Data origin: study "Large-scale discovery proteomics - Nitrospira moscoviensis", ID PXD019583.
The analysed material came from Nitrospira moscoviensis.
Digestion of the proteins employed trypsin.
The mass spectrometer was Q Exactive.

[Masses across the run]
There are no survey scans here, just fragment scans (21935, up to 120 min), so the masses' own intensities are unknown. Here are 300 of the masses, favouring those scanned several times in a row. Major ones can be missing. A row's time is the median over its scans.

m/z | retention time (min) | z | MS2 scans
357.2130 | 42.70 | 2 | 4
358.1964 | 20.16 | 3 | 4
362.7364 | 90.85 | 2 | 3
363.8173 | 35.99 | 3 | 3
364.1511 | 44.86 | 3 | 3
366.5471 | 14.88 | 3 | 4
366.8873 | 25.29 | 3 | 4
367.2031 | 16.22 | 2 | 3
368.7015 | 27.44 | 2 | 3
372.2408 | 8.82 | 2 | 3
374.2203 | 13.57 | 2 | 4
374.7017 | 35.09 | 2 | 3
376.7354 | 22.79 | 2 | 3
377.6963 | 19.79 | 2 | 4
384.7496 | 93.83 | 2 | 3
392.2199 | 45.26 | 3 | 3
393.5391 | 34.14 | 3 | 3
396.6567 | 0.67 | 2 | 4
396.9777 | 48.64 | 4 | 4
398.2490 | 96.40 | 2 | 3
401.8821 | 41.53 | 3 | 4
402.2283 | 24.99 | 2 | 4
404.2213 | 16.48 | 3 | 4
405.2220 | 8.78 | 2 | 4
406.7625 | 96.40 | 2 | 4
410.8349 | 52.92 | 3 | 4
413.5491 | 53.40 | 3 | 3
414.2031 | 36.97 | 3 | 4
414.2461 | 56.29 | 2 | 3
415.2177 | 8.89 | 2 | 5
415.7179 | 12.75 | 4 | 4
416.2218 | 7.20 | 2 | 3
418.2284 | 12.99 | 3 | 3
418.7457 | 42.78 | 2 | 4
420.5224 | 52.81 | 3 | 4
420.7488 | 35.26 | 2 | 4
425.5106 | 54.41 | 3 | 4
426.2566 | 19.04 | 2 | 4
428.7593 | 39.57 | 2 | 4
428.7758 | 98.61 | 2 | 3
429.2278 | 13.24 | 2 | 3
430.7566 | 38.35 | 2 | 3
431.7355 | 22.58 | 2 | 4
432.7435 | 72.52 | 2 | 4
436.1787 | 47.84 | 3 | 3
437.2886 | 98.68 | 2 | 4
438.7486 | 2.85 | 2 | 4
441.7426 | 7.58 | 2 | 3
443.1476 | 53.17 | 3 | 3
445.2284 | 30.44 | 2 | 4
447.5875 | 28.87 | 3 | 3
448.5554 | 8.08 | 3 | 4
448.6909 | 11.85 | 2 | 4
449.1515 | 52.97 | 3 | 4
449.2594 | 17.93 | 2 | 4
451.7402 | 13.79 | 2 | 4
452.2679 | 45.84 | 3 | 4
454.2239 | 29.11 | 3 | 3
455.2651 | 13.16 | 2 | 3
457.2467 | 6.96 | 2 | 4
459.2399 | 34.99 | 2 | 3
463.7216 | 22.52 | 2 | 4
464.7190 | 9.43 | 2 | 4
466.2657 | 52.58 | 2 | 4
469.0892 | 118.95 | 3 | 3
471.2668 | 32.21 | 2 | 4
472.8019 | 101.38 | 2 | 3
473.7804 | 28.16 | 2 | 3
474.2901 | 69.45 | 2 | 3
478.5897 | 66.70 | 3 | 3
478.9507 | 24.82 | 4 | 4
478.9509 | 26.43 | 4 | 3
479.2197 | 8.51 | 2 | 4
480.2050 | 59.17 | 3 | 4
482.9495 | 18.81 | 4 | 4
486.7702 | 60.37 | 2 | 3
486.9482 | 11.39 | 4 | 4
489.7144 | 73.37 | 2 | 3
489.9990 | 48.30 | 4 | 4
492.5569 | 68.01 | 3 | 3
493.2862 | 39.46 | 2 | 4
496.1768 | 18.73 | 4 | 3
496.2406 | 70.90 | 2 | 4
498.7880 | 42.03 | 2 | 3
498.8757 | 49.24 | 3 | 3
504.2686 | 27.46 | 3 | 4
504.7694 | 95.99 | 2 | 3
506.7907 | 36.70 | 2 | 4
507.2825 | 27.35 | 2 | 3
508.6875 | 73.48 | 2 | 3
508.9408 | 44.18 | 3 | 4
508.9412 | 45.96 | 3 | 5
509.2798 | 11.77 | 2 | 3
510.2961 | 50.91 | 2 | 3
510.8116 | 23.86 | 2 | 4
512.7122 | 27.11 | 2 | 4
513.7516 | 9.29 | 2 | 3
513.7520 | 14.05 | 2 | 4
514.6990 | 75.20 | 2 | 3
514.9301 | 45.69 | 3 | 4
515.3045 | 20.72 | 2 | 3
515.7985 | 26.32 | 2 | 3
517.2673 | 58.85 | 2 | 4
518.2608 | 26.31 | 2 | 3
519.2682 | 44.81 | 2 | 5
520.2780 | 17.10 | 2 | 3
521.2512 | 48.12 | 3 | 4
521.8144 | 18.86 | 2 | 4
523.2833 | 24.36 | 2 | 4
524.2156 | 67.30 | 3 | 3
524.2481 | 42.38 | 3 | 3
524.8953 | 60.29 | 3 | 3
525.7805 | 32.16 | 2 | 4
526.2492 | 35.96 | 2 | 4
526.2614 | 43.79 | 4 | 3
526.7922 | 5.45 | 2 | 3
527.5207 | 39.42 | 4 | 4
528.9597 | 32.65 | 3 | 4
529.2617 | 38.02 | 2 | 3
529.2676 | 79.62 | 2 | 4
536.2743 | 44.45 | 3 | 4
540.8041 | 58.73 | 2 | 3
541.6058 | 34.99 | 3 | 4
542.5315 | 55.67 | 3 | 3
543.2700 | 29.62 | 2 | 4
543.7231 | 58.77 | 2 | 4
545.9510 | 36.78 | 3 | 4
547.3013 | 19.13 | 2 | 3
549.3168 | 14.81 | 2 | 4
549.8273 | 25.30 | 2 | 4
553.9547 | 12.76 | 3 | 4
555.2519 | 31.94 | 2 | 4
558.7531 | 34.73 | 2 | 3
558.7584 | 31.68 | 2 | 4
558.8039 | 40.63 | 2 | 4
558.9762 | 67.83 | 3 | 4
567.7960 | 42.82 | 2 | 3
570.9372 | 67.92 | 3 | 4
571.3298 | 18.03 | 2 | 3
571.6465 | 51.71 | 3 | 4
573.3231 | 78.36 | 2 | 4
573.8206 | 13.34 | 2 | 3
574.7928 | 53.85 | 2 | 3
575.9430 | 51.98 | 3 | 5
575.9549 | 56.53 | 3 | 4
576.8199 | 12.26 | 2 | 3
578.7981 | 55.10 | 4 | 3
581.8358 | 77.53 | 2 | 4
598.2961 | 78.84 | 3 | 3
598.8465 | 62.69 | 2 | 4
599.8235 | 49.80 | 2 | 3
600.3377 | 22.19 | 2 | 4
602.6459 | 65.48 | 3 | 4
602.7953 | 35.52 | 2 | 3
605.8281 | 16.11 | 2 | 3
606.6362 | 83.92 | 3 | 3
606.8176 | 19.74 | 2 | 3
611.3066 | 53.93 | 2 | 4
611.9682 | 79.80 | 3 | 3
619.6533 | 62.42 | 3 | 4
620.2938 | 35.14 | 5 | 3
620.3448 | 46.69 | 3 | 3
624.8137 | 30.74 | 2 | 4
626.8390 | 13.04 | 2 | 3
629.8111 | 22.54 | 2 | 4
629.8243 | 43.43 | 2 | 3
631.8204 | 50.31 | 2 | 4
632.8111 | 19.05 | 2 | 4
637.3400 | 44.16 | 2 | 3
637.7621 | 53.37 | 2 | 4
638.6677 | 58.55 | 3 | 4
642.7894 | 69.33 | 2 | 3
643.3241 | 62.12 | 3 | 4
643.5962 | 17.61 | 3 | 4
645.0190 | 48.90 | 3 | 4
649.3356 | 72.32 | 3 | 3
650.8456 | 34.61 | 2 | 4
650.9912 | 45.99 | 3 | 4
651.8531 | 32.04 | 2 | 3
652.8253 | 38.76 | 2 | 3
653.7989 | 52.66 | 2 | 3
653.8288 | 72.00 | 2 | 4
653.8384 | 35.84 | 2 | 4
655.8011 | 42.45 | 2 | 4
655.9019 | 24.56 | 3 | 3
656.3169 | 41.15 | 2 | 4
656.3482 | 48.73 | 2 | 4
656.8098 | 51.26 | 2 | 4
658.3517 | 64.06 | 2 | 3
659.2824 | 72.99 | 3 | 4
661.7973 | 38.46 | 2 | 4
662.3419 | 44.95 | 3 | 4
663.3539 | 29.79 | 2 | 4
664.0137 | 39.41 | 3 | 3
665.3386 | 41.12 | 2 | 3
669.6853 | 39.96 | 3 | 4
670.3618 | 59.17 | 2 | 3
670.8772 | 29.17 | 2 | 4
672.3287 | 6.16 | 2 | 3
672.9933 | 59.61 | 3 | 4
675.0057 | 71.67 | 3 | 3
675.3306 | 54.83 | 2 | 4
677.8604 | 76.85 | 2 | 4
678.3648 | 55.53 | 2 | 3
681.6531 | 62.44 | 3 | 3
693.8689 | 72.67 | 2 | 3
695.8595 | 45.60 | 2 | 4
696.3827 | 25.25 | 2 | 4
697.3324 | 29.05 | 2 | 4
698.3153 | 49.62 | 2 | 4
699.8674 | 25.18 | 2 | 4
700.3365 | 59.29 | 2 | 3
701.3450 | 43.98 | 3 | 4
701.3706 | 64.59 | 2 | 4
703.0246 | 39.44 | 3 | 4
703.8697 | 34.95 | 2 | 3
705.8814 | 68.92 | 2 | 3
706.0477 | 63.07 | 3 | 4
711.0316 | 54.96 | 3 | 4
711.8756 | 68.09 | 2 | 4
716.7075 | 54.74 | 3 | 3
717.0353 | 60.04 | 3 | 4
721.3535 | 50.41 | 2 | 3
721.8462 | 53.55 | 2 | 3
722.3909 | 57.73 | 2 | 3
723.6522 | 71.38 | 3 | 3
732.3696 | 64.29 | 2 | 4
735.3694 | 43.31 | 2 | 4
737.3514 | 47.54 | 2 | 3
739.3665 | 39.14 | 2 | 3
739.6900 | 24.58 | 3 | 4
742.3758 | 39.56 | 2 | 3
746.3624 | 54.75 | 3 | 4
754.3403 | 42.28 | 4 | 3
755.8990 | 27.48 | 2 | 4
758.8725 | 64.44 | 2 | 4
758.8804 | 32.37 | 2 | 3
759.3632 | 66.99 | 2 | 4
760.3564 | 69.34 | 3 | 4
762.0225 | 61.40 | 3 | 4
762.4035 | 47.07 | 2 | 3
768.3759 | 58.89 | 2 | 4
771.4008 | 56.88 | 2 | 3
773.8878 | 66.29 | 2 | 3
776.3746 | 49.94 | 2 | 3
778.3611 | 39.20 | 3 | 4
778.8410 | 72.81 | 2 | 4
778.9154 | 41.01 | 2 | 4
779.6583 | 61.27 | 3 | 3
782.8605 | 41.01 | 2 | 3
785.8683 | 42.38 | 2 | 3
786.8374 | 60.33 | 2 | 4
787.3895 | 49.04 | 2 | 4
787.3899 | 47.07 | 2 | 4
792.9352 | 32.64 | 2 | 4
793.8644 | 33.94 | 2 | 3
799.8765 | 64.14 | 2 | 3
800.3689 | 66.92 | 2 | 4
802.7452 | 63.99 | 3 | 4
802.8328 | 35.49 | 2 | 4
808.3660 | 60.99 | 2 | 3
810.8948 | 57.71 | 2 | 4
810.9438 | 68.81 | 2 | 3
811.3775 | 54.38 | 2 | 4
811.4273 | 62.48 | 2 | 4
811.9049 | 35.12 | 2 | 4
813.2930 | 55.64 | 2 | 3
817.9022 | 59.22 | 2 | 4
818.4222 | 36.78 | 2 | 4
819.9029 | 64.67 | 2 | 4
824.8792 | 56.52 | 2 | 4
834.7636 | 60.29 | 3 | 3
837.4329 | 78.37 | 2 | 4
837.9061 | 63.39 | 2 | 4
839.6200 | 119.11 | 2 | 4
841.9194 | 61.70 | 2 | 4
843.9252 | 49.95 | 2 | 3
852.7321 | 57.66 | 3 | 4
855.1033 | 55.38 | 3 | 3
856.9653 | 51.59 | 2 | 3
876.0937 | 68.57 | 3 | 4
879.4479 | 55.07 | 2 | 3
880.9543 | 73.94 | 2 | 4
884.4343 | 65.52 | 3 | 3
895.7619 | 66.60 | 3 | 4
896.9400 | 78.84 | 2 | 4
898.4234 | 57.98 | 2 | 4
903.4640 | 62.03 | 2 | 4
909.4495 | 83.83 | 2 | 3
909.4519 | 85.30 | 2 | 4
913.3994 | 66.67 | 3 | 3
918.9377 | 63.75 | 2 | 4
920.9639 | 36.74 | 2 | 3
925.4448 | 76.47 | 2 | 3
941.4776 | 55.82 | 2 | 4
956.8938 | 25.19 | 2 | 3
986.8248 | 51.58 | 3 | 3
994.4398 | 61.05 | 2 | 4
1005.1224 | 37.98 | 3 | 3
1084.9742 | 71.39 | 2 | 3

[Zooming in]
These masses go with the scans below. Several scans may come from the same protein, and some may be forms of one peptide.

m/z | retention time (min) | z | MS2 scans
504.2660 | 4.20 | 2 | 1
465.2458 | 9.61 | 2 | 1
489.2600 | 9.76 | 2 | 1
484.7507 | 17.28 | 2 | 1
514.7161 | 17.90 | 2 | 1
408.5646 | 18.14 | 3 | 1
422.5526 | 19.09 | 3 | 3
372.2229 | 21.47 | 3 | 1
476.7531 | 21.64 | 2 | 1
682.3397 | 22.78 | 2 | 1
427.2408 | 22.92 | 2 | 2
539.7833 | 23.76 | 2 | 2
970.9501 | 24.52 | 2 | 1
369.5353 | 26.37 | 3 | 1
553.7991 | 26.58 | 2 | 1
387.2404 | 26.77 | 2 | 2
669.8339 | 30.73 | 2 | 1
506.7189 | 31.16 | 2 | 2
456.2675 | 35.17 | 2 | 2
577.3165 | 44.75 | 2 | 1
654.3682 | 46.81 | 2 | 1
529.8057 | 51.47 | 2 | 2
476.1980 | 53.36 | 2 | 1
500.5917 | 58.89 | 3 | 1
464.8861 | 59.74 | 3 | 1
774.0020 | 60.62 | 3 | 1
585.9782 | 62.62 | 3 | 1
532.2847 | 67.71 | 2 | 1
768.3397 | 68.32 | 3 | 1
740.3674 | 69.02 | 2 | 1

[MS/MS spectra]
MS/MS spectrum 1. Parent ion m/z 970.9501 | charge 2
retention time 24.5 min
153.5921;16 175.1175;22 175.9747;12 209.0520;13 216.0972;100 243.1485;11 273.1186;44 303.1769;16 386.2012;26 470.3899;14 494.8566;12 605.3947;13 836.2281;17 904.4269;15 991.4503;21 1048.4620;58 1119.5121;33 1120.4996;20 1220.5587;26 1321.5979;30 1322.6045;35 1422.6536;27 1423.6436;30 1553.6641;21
Candidates, best first: {"NTGIMTTTAGSGNSQSQQR at M+2": "high"}
From: Teneurin NHL domain-containing protein (NITMOv2_0861, A0A0K2G8J4)
Fragment annotation: y1 (175.1175) | b2 (216.0972) | b3 (273.1186) | y2 (303.1769) | b4 (386.2012) | y8 (904.4269) | y9 (991.4503) | y10 (1048.4620) | y11 (1119.5121) | y12 (1220.5587) | y13 (1321.5979) | y13 isotope (1322.6045) | y14 (1422.6536)

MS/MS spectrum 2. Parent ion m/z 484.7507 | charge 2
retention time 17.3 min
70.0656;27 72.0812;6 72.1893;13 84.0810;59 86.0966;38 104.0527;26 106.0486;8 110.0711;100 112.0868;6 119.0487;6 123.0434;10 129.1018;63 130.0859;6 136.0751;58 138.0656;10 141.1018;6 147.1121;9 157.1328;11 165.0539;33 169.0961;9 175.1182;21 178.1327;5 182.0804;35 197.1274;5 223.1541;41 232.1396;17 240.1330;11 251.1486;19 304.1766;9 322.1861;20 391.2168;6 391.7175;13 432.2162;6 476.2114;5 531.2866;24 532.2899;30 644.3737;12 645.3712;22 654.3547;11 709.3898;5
Candidates, best first: {"HIEGPM(+15.99)LR": "fairly high"}
From: Histidinol-phosphate aminotransferase (hisC, A0A0K2G736)
Fragment annotation: Imm-P (70.0656) | Imm-L/I (86.0966) | Imm-M (104.0527) | Imm-H (110.0711) | Imm-R-NH3 (112.0868) | y1 (175.1182) | a2 (223.1541) | b2 (251.1486) | y4 (532.2899) | y6-CH4SO (654.3547)

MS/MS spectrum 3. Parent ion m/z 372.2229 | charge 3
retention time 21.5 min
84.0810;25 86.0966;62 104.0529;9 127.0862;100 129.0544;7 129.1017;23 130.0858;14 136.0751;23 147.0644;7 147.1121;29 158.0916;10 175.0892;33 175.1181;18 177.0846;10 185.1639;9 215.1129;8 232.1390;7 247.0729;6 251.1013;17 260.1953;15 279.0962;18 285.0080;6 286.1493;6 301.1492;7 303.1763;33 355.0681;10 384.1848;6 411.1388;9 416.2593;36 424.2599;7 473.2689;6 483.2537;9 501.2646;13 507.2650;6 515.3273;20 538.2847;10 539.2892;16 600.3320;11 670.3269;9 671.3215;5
Candidates, best first: {"KGDTVVVIAGR": "high"}
From: Large ribosomal subunit protein uL24 (rplX, A0A0K2G9M7)
Fragment annotation: Imm-K-NH3 (84.0810) | Imm-L/I (86.0966) | y1-NH3 (158.0916) | y1 (175.1181) | y2-NH3 (215.1129) | y2 (232.1390) | y3-NH3 (286.1493) | b3 (301.1492) | y3 (303.1763) | b4-H2O (384.1848) | y4 (416.2593) | a5 (473.2689) | b5-H2O (483.2537) | b5 (501.2646) | y5 (515.3273) | b6 (600.3320)

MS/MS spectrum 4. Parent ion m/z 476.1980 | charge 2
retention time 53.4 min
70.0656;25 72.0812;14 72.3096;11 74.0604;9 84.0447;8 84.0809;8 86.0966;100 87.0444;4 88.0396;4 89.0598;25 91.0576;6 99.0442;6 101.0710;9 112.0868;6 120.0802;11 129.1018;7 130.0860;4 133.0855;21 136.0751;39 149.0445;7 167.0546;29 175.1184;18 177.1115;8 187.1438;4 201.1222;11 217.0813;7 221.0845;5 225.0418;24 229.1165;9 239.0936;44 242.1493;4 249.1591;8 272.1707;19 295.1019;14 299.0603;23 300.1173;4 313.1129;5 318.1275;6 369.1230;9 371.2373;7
Candidates, best first: no reliable match

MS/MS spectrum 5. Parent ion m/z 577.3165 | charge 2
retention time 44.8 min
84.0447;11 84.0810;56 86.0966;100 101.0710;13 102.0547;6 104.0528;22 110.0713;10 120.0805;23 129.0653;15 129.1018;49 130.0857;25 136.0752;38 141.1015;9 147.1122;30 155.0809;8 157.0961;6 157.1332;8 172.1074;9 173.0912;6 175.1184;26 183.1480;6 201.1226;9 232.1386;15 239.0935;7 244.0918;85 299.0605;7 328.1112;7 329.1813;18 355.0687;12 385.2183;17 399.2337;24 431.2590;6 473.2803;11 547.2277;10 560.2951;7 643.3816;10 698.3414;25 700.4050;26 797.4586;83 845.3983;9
Candidates, best first: {"AGDLPGGIAAGVR": "high"}
From: TPM domain-containing protein (NITMOv2_4639, A0A0K2GJ90)
Fragment annotation: Imm-L/I (86.0966) | a2 (101.0710) | b2 (129.0653) | internal-GV-CO (129.1018) | internal-PG (155.0809) | internal-GV (157.0961) | y1 (175.1184) | b3 (244.0918) | y4-NH3 (385.2183) | y9²⁺ (399.2337) | y5 (473.2803) | y7 (643.3816) | y8 (700.4050) | y9 (797.4586)

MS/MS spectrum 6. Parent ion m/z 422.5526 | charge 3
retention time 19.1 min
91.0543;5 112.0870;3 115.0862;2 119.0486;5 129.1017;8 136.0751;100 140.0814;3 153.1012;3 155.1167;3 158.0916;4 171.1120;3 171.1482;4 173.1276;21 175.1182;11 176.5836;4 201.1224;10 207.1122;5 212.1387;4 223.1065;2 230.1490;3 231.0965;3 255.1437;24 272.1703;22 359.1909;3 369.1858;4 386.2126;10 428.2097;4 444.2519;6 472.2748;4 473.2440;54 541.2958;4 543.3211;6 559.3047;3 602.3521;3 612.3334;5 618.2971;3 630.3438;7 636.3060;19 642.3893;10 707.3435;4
Candidates, best first: {"KTELSAYSNPR": "high"}
From: DNA gyrase subunit A (gyrA, A0A0K2G694)
Fragment annotation: Imm-R-NH3 (112.0870) | Imm-Y (136.0751) | y1-NH3 (158.0916) | internal-LS-CO (173.1276) | y1 (175.1182) | internal-LS (201.1224) | b2-H2O (212.1387) | b2 (230.1490) | internal-TE (231.0965) | y2-NH3 (255.1437) | y2 (272.1703) | b3 (359.1909) | y3-NH3 (369.1858) | y3 (386.2126) | b4 (472.2748) | y4 (473.2440) | b5-H2O (541.2958) | b5 (559.3047) | a6 (602.3521) | b6-H2O (612.3334) | y5-H2O (618.2971) | b6 (630.3438) | y5 (636.3060) | y6 (707.3435)

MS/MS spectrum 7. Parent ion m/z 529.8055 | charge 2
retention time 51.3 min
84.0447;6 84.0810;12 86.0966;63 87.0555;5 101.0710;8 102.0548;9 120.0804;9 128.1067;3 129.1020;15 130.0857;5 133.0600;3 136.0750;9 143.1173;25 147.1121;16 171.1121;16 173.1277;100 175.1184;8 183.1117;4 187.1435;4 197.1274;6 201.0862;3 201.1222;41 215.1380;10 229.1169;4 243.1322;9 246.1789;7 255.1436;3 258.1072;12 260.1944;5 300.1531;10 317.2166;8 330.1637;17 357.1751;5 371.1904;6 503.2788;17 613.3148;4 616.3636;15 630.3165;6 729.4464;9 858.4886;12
Candidates, best first: {"SLEIIGEAVK": "high"}
From: Nucleotidyltransferase (NITMOv2_3209, A0A0K2GF74)
Fragment annotation: Imm-E-H2O (84.0447) | Imm-K-NH3 (84.0810) | Imm-L/I (86.0966) | Imm-E (102.0548) | y1-H2O (129.1020) | y1-NH3 (130.0857) | internal-IG-CO (143.1173) | y1 (147.1121) | internal-IG (171.1121) | a2 (173.1277) | b2-H2O (183.1117) | internal-EA (201.0862) | b2 (201.1222) | internal-LE-CO (215.1380) | internal-LE (243.1322) | y2 (246.1789) | internal-GEA (258.1072) | internal-IGE (300.1531) | y3 (317.2166) | b3 (330.1637) | internal-GEAV (357.1751) | internal-IGEA (371.1904) | y5 (503.2788) | y6 (616.3636) | y7 (729.4464) | y8 (858.4886)

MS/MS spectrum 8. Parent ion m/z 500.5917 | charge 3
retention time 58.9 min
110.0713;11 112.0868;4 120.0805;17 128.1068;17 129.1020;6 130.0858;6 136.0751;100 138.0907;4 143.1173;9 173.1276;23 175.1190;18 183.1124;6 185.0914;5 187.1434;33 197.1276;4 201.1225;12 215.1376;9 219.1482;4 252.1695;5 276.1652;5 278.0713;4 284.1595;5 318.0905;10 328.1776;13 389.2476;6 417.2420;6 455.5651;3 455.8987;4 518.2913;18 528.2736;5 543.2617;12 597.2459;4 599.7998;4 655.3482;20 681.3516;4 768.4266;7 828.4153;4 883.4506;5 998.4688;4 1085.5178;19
Candidates, best first: {"VTTLSDDIHELTR": "high"}
From: Uncharacterized protein (NITMOv2_1932, A0A0K2GBK6)
Fragment annotation: Imm-H (110.0713) | Imm-R-NH3 (112.0868) | a2 (173.1276) | y1 (175.1190) | b2-H2O (183.1124) | internal-TL-CO (187.1434) | internal-TL-H2O (197.1276) | b2 (201.1225) | internal-TL (215.1376) | y2 (276.1652) | b3-H2O (284.1595) | internal-SDD (318.0905) | y5²⁺ (328.1776) | y3 (389.2476) | y4 (518.2913) | y9²⁺ (543.2617) | y10²⁺ (599.7998) | y5 (655.3482) | y6 (768.4266) | y7 (883.4506) | y9 (1085.5178)

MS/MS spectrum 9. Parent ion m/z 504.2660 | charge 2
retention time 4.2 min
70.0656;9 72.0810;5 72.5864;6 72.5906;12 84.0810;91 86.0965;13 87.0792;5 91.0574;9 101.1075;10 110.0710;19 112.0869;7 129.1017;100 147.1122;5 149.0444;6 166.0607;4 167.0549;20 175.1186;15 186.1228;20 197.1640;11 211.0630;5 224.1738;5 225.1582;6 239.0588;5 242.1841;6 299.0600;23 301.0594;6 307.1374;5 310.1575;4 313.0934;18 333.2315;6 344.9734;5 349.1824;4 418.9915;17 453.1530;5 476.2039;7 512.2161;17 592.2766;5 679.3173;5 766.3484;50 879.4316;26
Candidates, best first: {"KLSSGQMTR": "high"}
From: ABC-type transport system, ATP-binding component (NITMOv2_3673, A0A0K2GGH9)
Fragment annotation: Imm-K-NH3 (84.0810) | Imm-L/I (86.0965) | a1 (101.1075) | Imm-R-NH3 (112.0869) | y1 (175.1186) | b2-H2O (224.1738) | b2-NH3 (225.1582) | b2 (242.1841) | y6 (679.3173) | y7 (766.3484) | y8 (879.4316)

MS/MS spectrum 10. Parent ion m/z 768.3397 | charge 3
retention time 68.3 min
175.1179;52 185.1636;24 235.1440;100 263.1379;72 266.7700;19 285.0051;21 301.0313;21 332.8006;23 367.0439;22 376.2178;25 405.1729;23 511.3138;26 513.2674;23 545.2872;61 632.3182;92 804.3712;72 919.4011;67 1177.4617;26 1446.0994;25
Candidates, best first: {"YVLVDGQGNYGSMDGDSPAAMR": "fairly high"}
From: DNA gyrase subunit A (gyrA, A0A0K2G694)
Fragment annotation: y1 (175.1179) | a2 (235.1440) | b2 (263.1379) | b3 (376.2178) | y5 (545.2872) | y6 (632.3182) | y8 (804.3712) | y9 (919.4011) | y12-NH3 (1177.4617)

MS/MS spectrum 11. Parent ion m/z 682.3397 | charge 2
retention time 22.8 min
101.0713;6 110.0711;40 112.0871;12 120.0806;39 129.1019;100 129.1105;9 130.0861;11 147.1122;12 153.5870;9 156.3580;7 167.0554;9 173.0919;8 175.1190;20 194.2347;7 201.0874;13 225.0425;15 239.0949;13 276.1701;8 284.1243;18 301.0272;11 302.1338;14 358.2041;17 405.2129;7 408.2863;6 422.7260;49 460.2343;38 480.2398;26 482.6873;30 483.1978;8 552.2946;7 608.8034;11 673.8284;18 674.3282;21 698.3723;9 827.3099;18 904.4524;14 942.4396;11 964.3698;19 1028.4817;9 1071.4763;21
Candidates, best first: {"FKEDEVRPMGR": "high"}
From: DNA gyrase subunit A (gyrA, A0A0K2G694)
Fragment annotation: Imm-R-NH3 (112.0871) | Imm-F (120.0806) | y1 (175.1190) | b2 (276.1701) | y6²⁺ (358.2041) | b3 (405.2129) | y7²⁺ (422.7260) | y4 (460.2343) | y8²⁺ (480.2398) | y10²⁺ (608.8034) | prec-NH3²⁺ (673.8284) | prec-NH3²⁺ isotope (674.3282) | y6-NH3 (698.3723) | b7 (904.4524) | y8-NH3 (942.4396)

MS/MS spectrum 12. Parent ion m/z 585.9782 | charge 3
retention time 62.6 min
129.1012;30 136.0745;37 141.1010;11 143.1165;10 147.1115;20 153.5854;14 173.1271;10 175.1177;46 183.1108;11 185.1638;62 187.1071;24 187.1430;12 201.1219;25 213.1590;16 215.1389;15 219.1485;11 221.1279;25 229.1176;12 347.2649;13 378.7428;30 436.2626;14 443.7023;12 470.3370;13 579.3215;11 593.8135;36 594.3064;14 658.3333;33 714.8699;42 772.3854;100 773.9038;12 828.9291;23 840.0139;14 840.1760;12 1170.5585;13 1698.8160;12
Candidates, best first: {"VLDLEGEEDRVVGVAR": "high"}
From: DNA gyrase subunit A (gyrA, A0A0K2G694)
Fragment annotation: y1 (175.1177) | a2 (185.1638) | internal-LD-CO (201.1219) | b2 (213.1590) | internal-LD (229.1176) | y7²⁺ (378.7428) | y8²⁺ (436.2626) | y11²⁺ (593.8135) | y12²⁺ (658.3333) | y13²⁺ (714.8699) | y14²⁺ (772.3854) | y15²⁺ (828.9291)

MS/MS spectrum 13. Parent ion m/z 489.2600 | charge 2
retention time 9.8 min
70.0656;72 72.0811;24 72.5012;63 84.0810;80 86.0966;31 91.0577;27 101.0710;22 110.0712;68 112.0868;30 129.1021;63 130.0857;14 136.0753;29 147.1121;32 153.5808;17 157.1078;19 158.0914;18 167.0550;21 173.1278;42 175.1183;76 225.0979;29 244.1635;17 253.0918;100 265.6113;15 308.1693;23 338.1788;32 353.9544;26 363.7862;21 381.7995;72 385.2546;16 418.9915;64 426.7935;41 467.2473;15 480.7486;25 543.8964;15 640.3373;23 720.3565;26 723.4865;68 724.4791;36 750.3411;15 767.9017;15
Candidates, best first: {"RTPVGEYR": "low"}
From: DNA gyrase subunit A (gyrA, A0A0K2G694), if the peptide is right
Fragment annotation: Imm-P (70.0656) | Imm-V (72.0811) | Imm-R-NH3 (112.0868) | Imm-Y (136.0753) | y1-H2O (157.1078) | y1-NH3 (158.0914) | y1 (175.1183) | y2 (338.1788) | prec-NH3²⁺ (480.7486) | b6 (640.3373) | y6 (720.3565)

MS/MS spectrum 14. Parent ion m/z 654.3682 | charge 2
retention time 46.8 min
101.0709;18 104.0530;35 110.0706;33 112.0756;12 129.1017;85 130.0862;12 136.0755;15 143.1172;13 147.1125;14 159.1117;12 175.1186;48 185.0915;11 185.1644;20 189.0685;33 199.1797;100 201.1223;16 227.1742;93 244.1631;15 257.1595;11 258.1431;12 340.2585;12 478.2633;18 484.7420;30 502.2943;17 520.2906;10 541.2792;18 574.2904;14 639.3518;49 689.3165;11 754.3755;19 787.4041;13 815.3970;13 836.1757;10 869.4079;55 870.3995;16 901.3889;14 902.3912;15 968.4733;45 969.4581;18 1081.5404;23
Candidates, best first: {"LLIVDDHEVVR": "medium", "LLLVDDHEVVR": "very low"}
I/L variants: identical fragment masses.
From: Transcriptional regulatory protein DevR (DosR) (devR, A0A0K2G7M3)
Fragment annotation (best match): Imm-H (110.0706) | y1 (175.1186) | a2 (199.1797) | b2 (227.1742) | y2-NH3 (257.1595) | b3 (340.2585) | y8²⁺ (484.7420) | y4 (502.2943) | y9²⁺ (541.2792) | y5 (639.3518) | y6 (754.3755) | y7 (869.4079) | y8 (968.4733) | y9 (1081.5404)

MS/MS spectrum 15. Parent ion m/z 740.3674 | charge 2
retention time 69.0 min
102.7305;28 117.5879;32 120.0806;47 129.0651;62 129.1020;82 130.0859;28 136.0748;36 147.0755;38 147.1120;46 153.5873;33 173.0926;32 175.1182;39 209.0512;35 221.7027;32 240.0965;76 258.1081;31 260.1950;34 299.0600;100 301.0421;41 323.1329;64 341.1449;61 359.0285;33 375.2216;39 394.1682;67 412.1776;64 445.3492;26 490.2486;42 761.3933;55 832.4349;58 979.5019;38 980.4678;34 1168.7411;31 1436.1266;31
Candidates, best first: {"EQTAAFASAIDDLK": "high"}
From: M23ase beta-sheet core domain-containing protein (NITMOv2_4162, A0A0K2GIV0)
Fragment annotation: Imm-F (120.0806) | y1-H2O (129.1020) | y1-NH3 (130.0859) | y1 (147.1120) | internal-TA (173.0926) | b2-H2O (240.0965) | b2 (258.1081) | y2 (260.1950) | b3-H2O (341.1449) | y3 (375.2216) | b4-H2O (412.1776) | y4 (490.2486) | y7 (761.3933) | y8 (832.4349) | y9 (979.5019)

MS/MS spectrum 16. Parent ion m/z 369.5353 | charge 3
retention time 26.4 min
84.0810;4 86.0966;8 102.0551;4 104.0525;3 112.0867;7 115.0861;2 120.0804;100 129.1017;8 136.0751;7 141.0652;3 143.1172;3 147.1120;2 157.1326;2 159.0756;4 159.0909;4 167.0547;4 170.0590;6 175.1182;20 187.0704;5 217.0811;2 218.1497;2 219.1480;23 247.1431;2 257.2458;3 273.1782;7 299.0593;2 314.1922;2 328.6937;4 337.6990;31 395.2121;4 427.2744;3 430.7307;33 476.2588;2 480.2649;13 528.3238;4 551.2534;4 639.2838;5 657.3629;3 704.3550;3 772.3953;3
Candidates, best first: {"FVADETLRR": "high"}
From: Nucleotidyltransferase (NITMOv2_3209, A0A0K2GF74)
Fragment annotation: Imm-L/I (86.0966) | Imm-E (102.0551) | Imm-R-NH3 (112.0867) | Imm-F (120.0804) | internal-AD-CO (159.0756) | y1 (175.1182) | internal-AD (187.0704) | a2 (219.1480) | b2 (247.1431) | y4²⁺ (273.1782) | y2-NH3 (314.1922) | y5-H2O²⁺ (328.6937) | y5²⁺ (337.6990) | y6²⁺ (395.2121) | y3-NH3 (427.2744) | y7²⁺ (430.7307) | y8²⁺ (480.2649) | y4-NH3 (528.3238) | y5-NH3 (657.3629) | y6-NH3 (772.3953)

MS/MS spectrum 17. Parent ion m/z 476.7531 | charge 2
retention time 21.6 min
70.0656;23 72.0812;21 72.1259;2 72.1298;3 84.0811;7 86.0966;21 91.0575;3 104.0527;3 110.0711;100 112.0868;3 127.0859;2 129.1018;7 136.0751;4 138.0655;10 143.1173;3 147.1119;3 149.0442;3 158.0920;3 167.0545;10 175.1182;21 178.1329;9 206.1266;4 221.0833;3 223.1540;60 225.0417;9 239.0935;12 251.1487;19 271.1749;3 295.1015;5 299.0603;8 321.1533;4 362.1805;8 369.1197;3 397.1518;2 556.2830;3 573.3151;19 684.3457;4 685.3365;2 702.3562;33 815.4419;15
Candidates, best first: {"HIEGPMLR": "high"}
From: Histidinol-phosphate aminotransferase (hisC, A0A0K2G736)
Fragment annotation: Imm-P (70.0656) | Imm-L/I (86.0966) | Imm-M (104.0527) | Imm-H (110.0711) | Imm-R-NH3 (112.0868) | y1-NH3 (158.0920) | y1 (175.1182) | a2 (223.1540) | b2 (251.1487) | y2-NH3 (271.1749) | b3-H2O (362.1805) | y5-NH3 (556.2830) | y5 (573.3151) | y6-H2O (684.3457) | y6-NH3 (685.3365) | y6 (702.3562) | y7 (815.4419)

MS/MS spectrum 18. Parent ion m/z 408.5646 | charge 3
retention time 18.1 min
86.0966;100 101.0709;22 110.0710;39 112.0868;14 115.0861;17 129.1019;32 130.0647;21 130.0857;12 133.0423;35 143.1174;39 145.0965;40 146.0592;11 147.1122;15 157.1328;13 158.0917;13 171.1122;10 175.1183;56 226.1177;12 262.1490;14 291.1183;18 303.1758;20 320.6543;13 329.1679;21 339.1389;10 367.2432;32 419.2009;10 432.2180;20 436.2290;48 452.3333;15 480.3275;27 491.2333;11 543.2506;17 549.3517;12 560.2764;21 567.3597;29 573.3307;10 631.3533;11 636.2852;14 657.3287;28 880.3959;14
Candidates, best first: {"RPLLSPQEQR": "high"}
From: Transcriptional regulatory protein DevR (DosR) (devR, A0A0K2G7M3)
Fragment annotation: Imm-L/I (86.0966) | Imm-Q (101.0709) | Imm-R-NH3 (112.0868) | y1-NH3 (158.0917) | y1 (175.1183) | internal-PQ (226.1177) | y2 (303.1758) | y5-NH3²⁺ (320.6543) | y5²⁺ (329.1679) | b3 (367.2432) | y3 (432.2180) | a4 (452.3333) | b4 (480.3275) | y4-NH3 (543.2506) | b5-H2O (549.3517) | y4 (560.2764) | b5 (567.3597) | y5 (657.3287)

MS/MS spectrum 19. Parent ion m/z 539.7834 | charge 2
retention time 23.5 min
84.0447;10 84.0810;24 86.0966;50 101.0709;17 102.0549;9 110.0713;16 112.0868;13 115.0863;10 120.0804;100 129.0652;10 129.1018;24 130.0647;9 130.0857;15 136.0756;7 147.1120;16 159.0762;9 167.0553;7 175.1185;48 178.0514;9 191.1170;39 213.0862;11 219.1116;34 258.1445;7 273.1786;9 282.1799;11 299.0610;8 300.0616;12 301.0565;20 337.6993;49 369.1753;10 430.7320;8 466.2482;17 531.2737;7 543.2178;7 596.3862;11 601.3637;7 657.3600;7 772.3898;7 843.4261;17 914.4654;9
Candidates, best first: {"FAADETLRR": "high"}
From: a variant or close relative of Nucleotidyltransferase (NITMOv2_3209, A0A0K2GF74)
Fragment annotation: Imm-E-H2O (84.0447) | Imm-L/I (86.0966) | Imm-E (102.0549) | Imm-R-NH3 (112.0868) | Imm-F (120.0804) | y1 (175.1185) | a2 (191.1170) | b2 (219.1116) | y4²⁺ (273.1786) | y5²⁺ (337.6993) | y7²⁺ (430.7320) | y8²⁺ (466.2482) | prec-NH3²⁺ (531.2737) | y5-NH3 (657.3600) | y6-NH3 (772.3898) | y7-NH3 (843.4261) | y8-NH3 (914.4654)

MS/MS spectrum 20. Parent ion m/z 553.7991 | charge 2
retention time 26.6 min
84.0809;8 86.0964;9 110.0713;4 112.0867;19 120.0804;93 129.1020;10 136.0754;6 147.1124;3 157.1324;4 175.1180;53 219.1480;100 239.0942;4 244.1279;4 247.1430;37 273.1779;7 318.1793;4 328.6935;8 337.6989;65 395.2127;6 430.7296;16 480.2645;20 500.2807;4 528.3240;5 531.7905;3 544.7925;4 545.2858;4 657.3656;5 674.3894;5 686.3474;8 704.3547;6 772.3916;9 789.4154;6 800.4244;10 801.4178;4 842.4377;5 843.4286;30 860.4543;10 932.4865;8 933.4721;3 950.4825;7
Same neutral mass as scan 16, in a different charge state and at about the same time. The peaks in common include that scan's b2, y1, y4²⁺, y5²⁺, y6²⁺, y7²⁺ and y8²⁺.
Candidates, best first: {"FVADETLRR": "high"}
From: Nucleotidyltransferase (NITMOv2_3209, A0A0K2GF74)
Fragment annotation: Imm-L/I (86.0964) | Imm-R-NH3 (112.0867) | Imm-F (120.0804) | y1 (175.1180) | a2 (219.1480) | b2 (247.1430) | y4²⁺ (273.1779) | b3 (318.1793) | y5-H2O²⁺ (328.6935) | y5²⁺ (337.6989) | y6²⁺ (395.2127) | y7²⁺ (430.7296) | y8²⁺ (480.2645) | internal-ETLR (500.2807) | y4-NH3 (528.3240) | prec-H2O²⁺ (544.7925) | prec-NH3²⁺ (545.2858) | y5-NH3 (657.3656) | y5 (674.3894) | y6-NH3 (772.3916) | y6 (789.4154) | y7-H2O (842.4377) | y7-NH3 (843.4286) | y7 (860.4543) | b8 (932.4865)

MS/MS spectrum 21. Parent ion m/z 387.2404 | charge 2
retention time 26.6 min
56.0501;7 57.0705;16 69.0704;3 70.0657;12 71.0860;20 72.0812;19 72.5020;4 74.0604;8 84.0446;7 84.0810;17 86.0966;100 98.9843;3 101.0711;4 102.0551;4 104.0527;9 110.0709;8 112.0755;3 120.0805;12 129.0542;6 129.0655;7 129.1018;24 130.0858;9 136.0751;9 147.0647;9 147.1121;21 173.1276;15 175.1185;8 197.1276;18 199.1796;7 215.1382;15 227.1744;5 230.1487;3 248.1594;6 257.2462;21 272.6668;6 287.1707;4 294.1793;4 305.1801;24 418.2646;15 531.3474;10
Candidates, best first: {"EILLGTK": "high"}
From: DNA gyrase subunit A (gyrA, A0A0K2G694)
Fragment annotation: Imm-T (74.0604) | Imm-E-H2O (84.0446) | Imm-K-NH3 (84.0810) | Imm-L/I (86.0966) | a1 (102.0551) | y1-H2O (129.1018) | y1-NH3 (130.0858) | y1 (147.1121) | internal-IL-CO (199.1796) | a2 (215.1382) | internal-IL (227.1744) | y2-H2O (230.1487) | y2 (248.1594) | y3-H2O (287.1707) | y3 (305.1801) | y4 (418.2646) | y5 (531.3474)

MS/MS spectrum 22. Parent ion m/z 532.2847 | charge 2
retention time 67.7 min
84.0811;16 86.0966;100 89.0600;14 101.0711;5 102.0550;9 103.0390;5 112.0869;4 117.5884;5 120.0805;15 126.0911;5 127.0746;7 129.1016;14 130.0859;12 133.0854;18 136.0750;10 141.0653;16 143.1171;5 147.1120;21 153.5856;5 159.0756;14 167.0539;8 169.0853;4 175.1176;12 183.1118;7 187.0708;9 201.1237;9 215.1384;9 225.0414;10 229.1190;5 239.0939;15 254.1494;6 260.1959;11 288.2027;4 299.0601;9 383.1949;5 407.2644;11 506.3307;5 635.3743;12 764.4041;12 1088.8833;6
Candidates, best first: {"ADLEEVFLK": "high"}
From: ABC-type transport system, ATP-binding component (NITMOv2_3673, A0A0K2GGH9)
Fragment annotation: Imm-K-NH3 (84.0811) | Imm-L/I (86.0966) | Imm-E (102.0550) | Imm-F (120.0805) | y1-H2O (129.1016) | y1-NH3 (130.0859) | y1 (147.1120) | a2 (159.0756) | b2 (187.0708) | internal-DL-CO (201.1237) | internal-DL (229.1190) | y2 (260.1959) | y3 (407.2644) | y4 (506.3307) | y5 (635.3743)

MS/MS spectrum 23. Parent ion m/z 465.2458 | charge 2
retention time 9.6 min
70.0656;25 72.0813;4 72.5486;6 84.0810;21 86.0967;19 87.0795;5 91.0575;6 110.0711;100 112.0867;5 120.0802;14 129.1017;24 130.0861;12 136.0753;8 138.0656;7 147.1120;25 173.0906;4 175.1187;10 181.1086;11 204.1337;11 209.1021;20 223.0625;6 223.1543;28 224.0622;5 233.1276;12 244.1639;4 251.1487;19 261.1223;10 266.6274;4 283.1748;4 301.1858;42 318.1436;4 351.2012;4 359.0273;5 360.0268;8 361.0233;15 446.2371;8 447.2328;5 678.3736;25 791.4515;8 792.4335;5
Candidates, best first: {"HATAMASLK": "fairly high"}
From: Putative Polysaccharide pyruvyl transferase (NITMOv2_3405, A0A0K2GGQ2)
Fragment annotation: Imm-K-NH3 (84.0810) | Imm-L/I (86.0967) | Imm-H (110.0711) | y1-H2O (129.1017) | y1-NH3 (130.0861) | y1 (147.1120) | a2 (181.1086) | b2 (209.1021) | y8 (792.4335)

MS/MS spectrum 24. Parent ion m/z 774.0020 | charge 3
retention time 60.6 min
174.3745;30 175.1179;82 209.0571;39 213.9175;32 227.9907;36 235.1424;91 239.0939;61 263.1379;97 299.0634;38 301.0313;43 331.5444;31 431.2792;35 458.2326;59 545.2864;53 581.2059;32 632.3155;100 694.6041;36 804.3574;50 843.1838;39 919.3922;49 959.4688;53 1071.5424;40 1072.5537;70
Candidates, best first: {"YVLVDGQGNYGSM(+15.99)DGDSPAAMR at M+1": "fairly high"}
From: DNA gyrase subunit A (gyrA, A0A0K2G694)
Fragment annotation: y1 (175.1179) | a2 (235.1424) | b2 (263.1379) | y5 (545.2864) | y6 (632.3155) | y8 (804.3574) | y9 (919.3922)

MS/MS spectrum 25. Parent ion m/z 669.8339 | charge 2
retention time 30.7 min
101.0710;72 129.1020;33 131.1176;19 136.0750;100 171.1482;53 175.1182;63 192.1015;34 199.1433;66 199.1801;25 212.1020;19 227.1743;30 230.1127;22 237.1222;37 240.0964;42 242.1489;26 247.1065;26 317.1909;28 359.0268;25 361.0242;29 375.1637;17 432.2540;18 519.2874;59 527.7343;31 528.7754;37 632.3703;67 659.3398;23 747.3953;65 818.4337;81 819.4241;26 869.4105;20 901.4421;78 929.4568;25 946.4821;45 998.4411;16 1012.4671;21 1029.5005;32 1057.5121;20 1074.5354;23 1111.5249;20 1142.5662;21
Candidates, best first: {"YTQQADLSGTVR": "high"}
From: Teneurin NHL domain-containing protein (NITMOv2_0861, A0A0K2G8J4)
Fragment annotation: Imm-Q (101.0710) | Imm-Y (136.0750) | y1 (175.1182) | internal-TQ-H2O (212.1020) | internal-TQ (230.1127) | a2 (237.1222) | b2-H2O (247.1065) | b3-H2O (375.1637) | y4 (432.2540) | y5 (519.2874) | y10-H2O²⁺ (528.7754) | y6 (632.3703) | y7 (747.3953) | y8 (818.4337) | y9-NH3 (929.4568) | y9 (946.4821) | y10-NH3 (1057.5121)

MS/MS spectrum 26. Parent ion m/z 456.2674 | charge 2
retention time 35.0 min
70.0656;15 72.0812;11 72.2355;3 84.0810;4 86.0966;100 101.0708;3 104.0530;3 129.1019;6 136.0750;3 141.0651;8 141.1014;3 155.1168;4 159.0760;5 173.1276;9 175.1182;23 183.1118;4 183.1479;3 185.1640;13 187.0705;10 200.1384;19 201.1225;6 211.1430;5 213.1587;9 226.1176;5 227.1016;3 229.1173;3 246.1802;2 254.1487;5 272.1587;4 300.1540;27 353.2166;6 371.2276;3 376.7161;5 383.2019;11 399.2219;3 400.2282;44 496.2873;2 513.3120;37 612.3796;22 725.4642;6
Candidates, best first: {"ADLVIPQR": "high"}
From: MPN domain-containing protein (NITMOv2_2403, A0A0K2GCZ1)
Fragment annotation: Imm-P (70.0656) | Imm-V (72.0812) | Imm-L/I (86.0966) | Imm-Q (101.0708) | a2 (159.0760) | y1 (175.1182) | internal-IP-CO (183.1479) | internal-LV-CO (185.1640) | b2 (187.0705) | internal-DL-CO (201.1225) | internal-IP (211.1430) | internal-LV (213.1587) | internal-PQ (226.1176) | internal-DL (229.1173) | a3 (272.1587) | b3 (300.1540) | a4 (371.2276) | y3-NH3 (383.2019) | b4 (399.2219) | y3 (400.2282) | y4-NH3 (496.2873) | y4 (513.3120) | y5 (612.3796) | y6 (725.4642)

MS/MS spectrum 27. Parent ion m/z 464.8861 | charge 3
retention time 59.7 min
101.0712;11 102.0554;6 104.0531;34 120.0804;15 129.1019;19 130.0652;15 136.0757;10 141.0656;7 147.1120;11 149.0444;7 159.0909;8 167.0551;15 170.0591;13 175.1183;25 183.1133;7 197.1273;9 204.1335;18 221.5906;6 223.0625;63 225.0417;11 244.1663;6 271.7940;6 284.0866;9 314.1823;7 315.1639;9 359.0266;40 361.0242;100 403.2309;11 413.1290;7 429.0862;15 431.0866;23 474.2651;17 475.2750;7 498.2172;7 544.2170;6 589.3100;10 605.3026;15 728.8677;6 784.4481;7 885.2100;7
Candidates, best first: {"EGDEIMLMAAQGK": "high"}
From: DNA gyrase subunit A (gyrA, A0A0K2G694)
Fragment annotation: Imm-Q (101.0712) | a1 (102.0554) | Imm-M (104.0531) | y1-H2O (129.1019) | y1 (147.1120) | y2 (204.1335) | b3-H2O (284.0866) | y3-H2O (314.1823) | y3-NH3 (315.1639) | y4 (403.2309) | b4-H2O (413.1290) | y5 (474.2651) | b5 (544.2170) | y6 (605.3026)

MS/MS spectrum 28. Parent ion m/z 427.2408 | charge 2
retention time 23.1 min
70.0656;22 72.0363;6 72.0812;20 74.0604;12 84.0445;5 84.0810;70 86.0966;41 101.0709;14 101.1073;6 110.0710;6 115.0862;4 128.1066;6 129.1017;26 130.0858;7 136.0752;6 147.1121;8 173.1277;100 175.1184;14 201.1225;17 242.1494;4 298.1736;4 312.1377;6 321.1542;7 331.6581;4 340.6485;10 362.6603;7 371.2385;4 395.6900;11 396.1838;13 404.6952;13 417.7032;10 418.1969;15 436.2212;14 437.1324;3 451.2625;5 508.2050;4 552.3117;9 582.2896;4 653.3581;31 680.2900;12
Candidates, best first: {"TVTTLYR": "fairly high"}
From: MPN domain-containing protein (NITMOv2_2403, A0A0K2GCZ1)
Fragment annotation: Imm-V (72.0812) | a1 (74.0604) | Imm-L/I (86.0966) | Imm-Y (136.0752) | a2 (173.1277) | y1 (175.1184) | b2 (201.1225) | y2-NH3 (321.1542) | y3 (451.2625) | y4 (552.3117) | y5 (653.3581)

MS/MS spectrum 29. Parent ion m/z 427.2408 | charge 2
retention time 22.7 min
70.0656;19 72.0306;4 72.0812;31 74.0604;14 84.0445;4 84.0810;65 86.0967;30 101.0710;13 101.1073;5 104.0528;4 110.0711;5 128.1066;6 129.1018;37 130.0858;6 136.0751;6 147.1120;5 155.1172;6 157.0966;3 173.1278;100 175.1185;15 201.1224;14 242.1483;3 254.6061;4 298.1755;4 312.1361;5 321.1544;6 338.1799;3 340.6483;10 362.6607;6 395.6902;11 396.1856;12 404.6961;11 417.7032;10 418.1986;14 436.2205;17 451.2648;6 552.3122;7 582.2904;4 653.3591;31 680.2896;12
The same precursor as scan 28 and at about the same time. Recurring here: scan 28's b2, y1, y3, y4 and y5.
Candidates, best first: {"TVTTLYR": "high"}
From: MPN domain-containing protein (NITMOv2_2403, A0A0K2GCZ1)
Fragment annotation: Imm-V (72.0812) | a1 (74.0604) | Imm-L/I (86.0967) | Imm-Y (136.0751) | a2 (173.1278) | y1 (175.1185) | b2 (201.1224) | y2-NH3 (321.1544) | y2 (338.1799) | y3 (451.2648) | y4 (552.3122) | y5 (653.3591)

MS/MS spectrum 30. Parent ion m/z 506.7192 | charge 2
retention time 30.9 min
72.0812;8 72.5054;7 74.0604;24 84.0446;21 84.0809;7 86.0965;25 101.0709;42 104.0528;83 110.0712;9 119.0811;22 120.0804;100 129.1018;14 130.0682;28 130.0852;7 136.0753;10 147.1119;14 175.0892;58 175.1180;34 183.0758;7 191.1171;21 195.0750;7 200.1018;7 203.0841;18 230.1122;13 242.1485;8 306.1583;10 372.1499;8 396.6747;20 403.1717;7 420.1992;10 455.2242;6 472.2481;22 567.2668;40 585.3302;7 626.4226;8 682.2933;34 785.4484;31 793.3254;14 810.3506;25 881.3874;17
Candidates, best first: {"MAQDFNMR": "high"}
From: DNA gyrase subunit A (gyrA, A0A0K2G694)
Fragment annotation: Imm-Q-NH3 (84.0446) | Imm-Q (101.0709) | Imm-M (104.0528) | Imm-F (120.0804) | a2 (175.0892) | y1 (175.1180) | internal-AQ (200.1018) | b2 (203.0841) | y2 (306.1583) | y6-H2O²⁺ (396.6747) | y3-NH3 (403.1717) | y3 (420.1992) | y4 (567.2668) | y5 (682.2933) | y6-NH3 (793.3254) | y6 (810.3506) | y7 (881.3874)

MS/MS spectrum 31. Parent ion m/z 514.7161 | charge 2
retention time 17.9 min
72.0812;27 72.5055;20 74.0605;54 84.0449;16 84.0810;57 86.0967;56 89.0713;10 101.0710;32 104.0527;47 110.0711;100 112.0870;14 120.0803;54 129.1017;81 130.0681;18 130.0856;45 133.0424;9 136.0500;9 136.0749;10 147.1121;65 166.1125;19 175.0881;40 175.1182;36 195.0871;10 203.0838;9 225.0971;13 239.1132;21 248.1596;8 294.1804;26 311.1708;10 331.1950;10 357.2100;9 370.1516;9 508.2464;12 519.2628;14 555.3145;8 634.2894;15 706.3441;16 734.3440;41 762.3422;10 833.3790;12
Candidates, best first: {"MAQDFNM(+15.99)R": "medium", "M(+15.99)AQDFNMR": "very low"}
The peaks do not settle the modification site.
From: DNA gyrase subunit A (gyrA, A0A0K2G694)
Fragment annotation (best match): Imm-Q-NH3 (84.0449) | Imm-Q (101.0710) | Imm-M (104.0527) | Imm-R-NH3 (112.0870) | Imm-F (120.0803) | a2 (175.0881) | y1 (175.1182) | b2 (203.0838)

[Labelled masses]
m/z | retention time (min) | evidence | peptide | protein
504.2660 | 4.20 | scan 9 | KLSSGQMTR | ABC-type transport system, ATP-binding component (A0A0K2GGH9)
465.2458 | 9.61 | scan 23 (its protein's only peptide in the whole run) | HATAMASLK | Putative Polysaccharide pyruvyl transferase (A0A0K2GGQ2) (rests on one peptide)
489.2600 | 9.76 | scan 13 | RTPVGEYR (only a guess) | gyrA, if the peptide is right
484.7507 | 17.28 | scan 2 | HIEGPM(+15.99)LR | hisC
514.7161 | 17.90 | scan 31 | MAQDFNM(+15.99)R (site uncertain) | gyrA
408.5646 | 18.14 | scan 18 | RPLLSPQEQR | devR
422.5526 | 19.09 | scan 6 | KTELSAYSNPR | gyrA
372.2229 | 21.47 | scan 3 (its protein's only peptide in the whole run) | KGDTVVVIAGR | rplX (rests on one peptide)
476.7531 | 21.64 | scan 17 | HIEGPMLR | hisC
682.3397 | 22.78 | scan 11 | FKEDEVRPMGR | gyrA
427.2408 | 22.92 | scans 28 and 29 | TVTTLYR | MPN domain-containing protein (A0A0K2GCZ1)
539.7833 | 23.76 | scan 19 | FAADETLRR | a variant or close relative of Nucleotidyltransferase (A0A0K2GF74)
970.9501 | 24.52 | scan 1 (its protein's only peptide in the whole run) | NTGIMTTTAGSGNSQSQQR at M+2 | Teneurin NHL domain-containing protein (A0A0K2G8J4) (rests on one peptide)
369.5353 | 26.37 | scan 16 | FVADETLRR | Nucleotidyltransferase (A0A0K2GF74)
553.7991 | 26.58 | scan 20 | FVADETLRR | Nucleotidyltransferase (A0A0K2GF74)
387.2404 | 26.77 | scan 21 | EILLGTK | gyrA
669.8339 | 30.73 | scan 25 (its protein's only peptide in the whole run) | YTQQADLSGTVR | Teneurin NHL domain-containing protein (A0A0K2G8J4) (rests on one peptide)
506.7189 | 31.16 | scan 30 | MAQDFNMR | gyrA
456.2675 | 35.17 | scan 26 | ADLVIPQR | MPN domain-containing protein (A0A0K2GCZ1)
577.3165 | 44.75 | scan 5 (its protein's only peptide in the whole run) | AGDLPGGIAAGVR | TPM domain-containing protein (A0A0K2GJ90) (rests on one peptide)
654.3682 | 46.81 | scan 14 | LLIVDDHEVVR (I or L uncertain) | devR
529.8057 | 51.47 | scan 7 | SLEIIGEAVK | Nucleotidyltransferase (A0A0K2GF74)
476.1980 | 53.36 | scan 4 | unassigned | -
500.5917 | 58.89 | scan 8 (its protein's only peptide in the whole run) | VTTLSDDIHELTR | Uncharacterized protein (A0A0K2GBK6) (rests on one peptide)
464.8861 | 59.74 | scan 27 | EGDEIMLMAAQGK | gyrA
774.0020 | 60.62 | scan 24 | YVLVDGQGNYGSM(+15.99)DGDSPAAMR at M+1 | gyrA
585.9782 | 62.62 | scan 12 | VLDLEGEEDRVVGVAR | gyrA
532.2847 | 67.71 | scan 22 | ADLEEVFLK | ABC-type transport system, ATP-binding component (A0A0K2GGH9)
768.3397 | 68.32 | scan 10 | YVLVDGQGNYGSMDGDSPAAMR | gyrA
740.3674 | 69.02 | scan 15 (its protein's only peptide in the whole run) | EQTAAFASAIDDLK | M23ase beta-sheet core domain-containing protein (A0A0K2GIV0) (rests on one peptide)

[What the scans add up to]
- Scans 1 and 25: 2 peptides of Teneurin NHL domain-containing protein (NITMOv2_0861, A0A0K2G8J4). These scans cover residues 70-88 and 115-126 of its 407 residues.
- Scans 6, 10, 11, 12, 21, 24, 27, 30 and 31: 7 peptides of DNA gyrase subunit A (gyrA, A0A0K2G694). These scans cover residues 91-120, 623-633, 659-665, 672-682, 759-771 and 792-807 of its 824 residues. Scan 13 may belong here too.
- Scans 7, 16, 19 and 20: 3 peptides of Nucleotidyltransferase (NITMOv2_3209, A0A0K2GF74) or of its close relatives.
- Scans 9 and 22: 2 peptides of ABC-type transport system, ATP-binding component (NITMOv2_3673, A0A0K2GGH9). These scans cover residues 134-142 and 229-237 of its 243 residues.
- Scans 14 and 18: 2 peptides of Transcriptional regulatory protein DevR (DosR) (devR, A0A0K2G7M3). These scans cover residues 11-21 and 156-165 of its 227 residues.
- Scans 26, 28 and 29: 2 peptides of MPN domain-containing protein (NITMOv2_2403, A0A0K2GCZ1). These scans cover residues 2-9 and 36-42 of its 169 residues.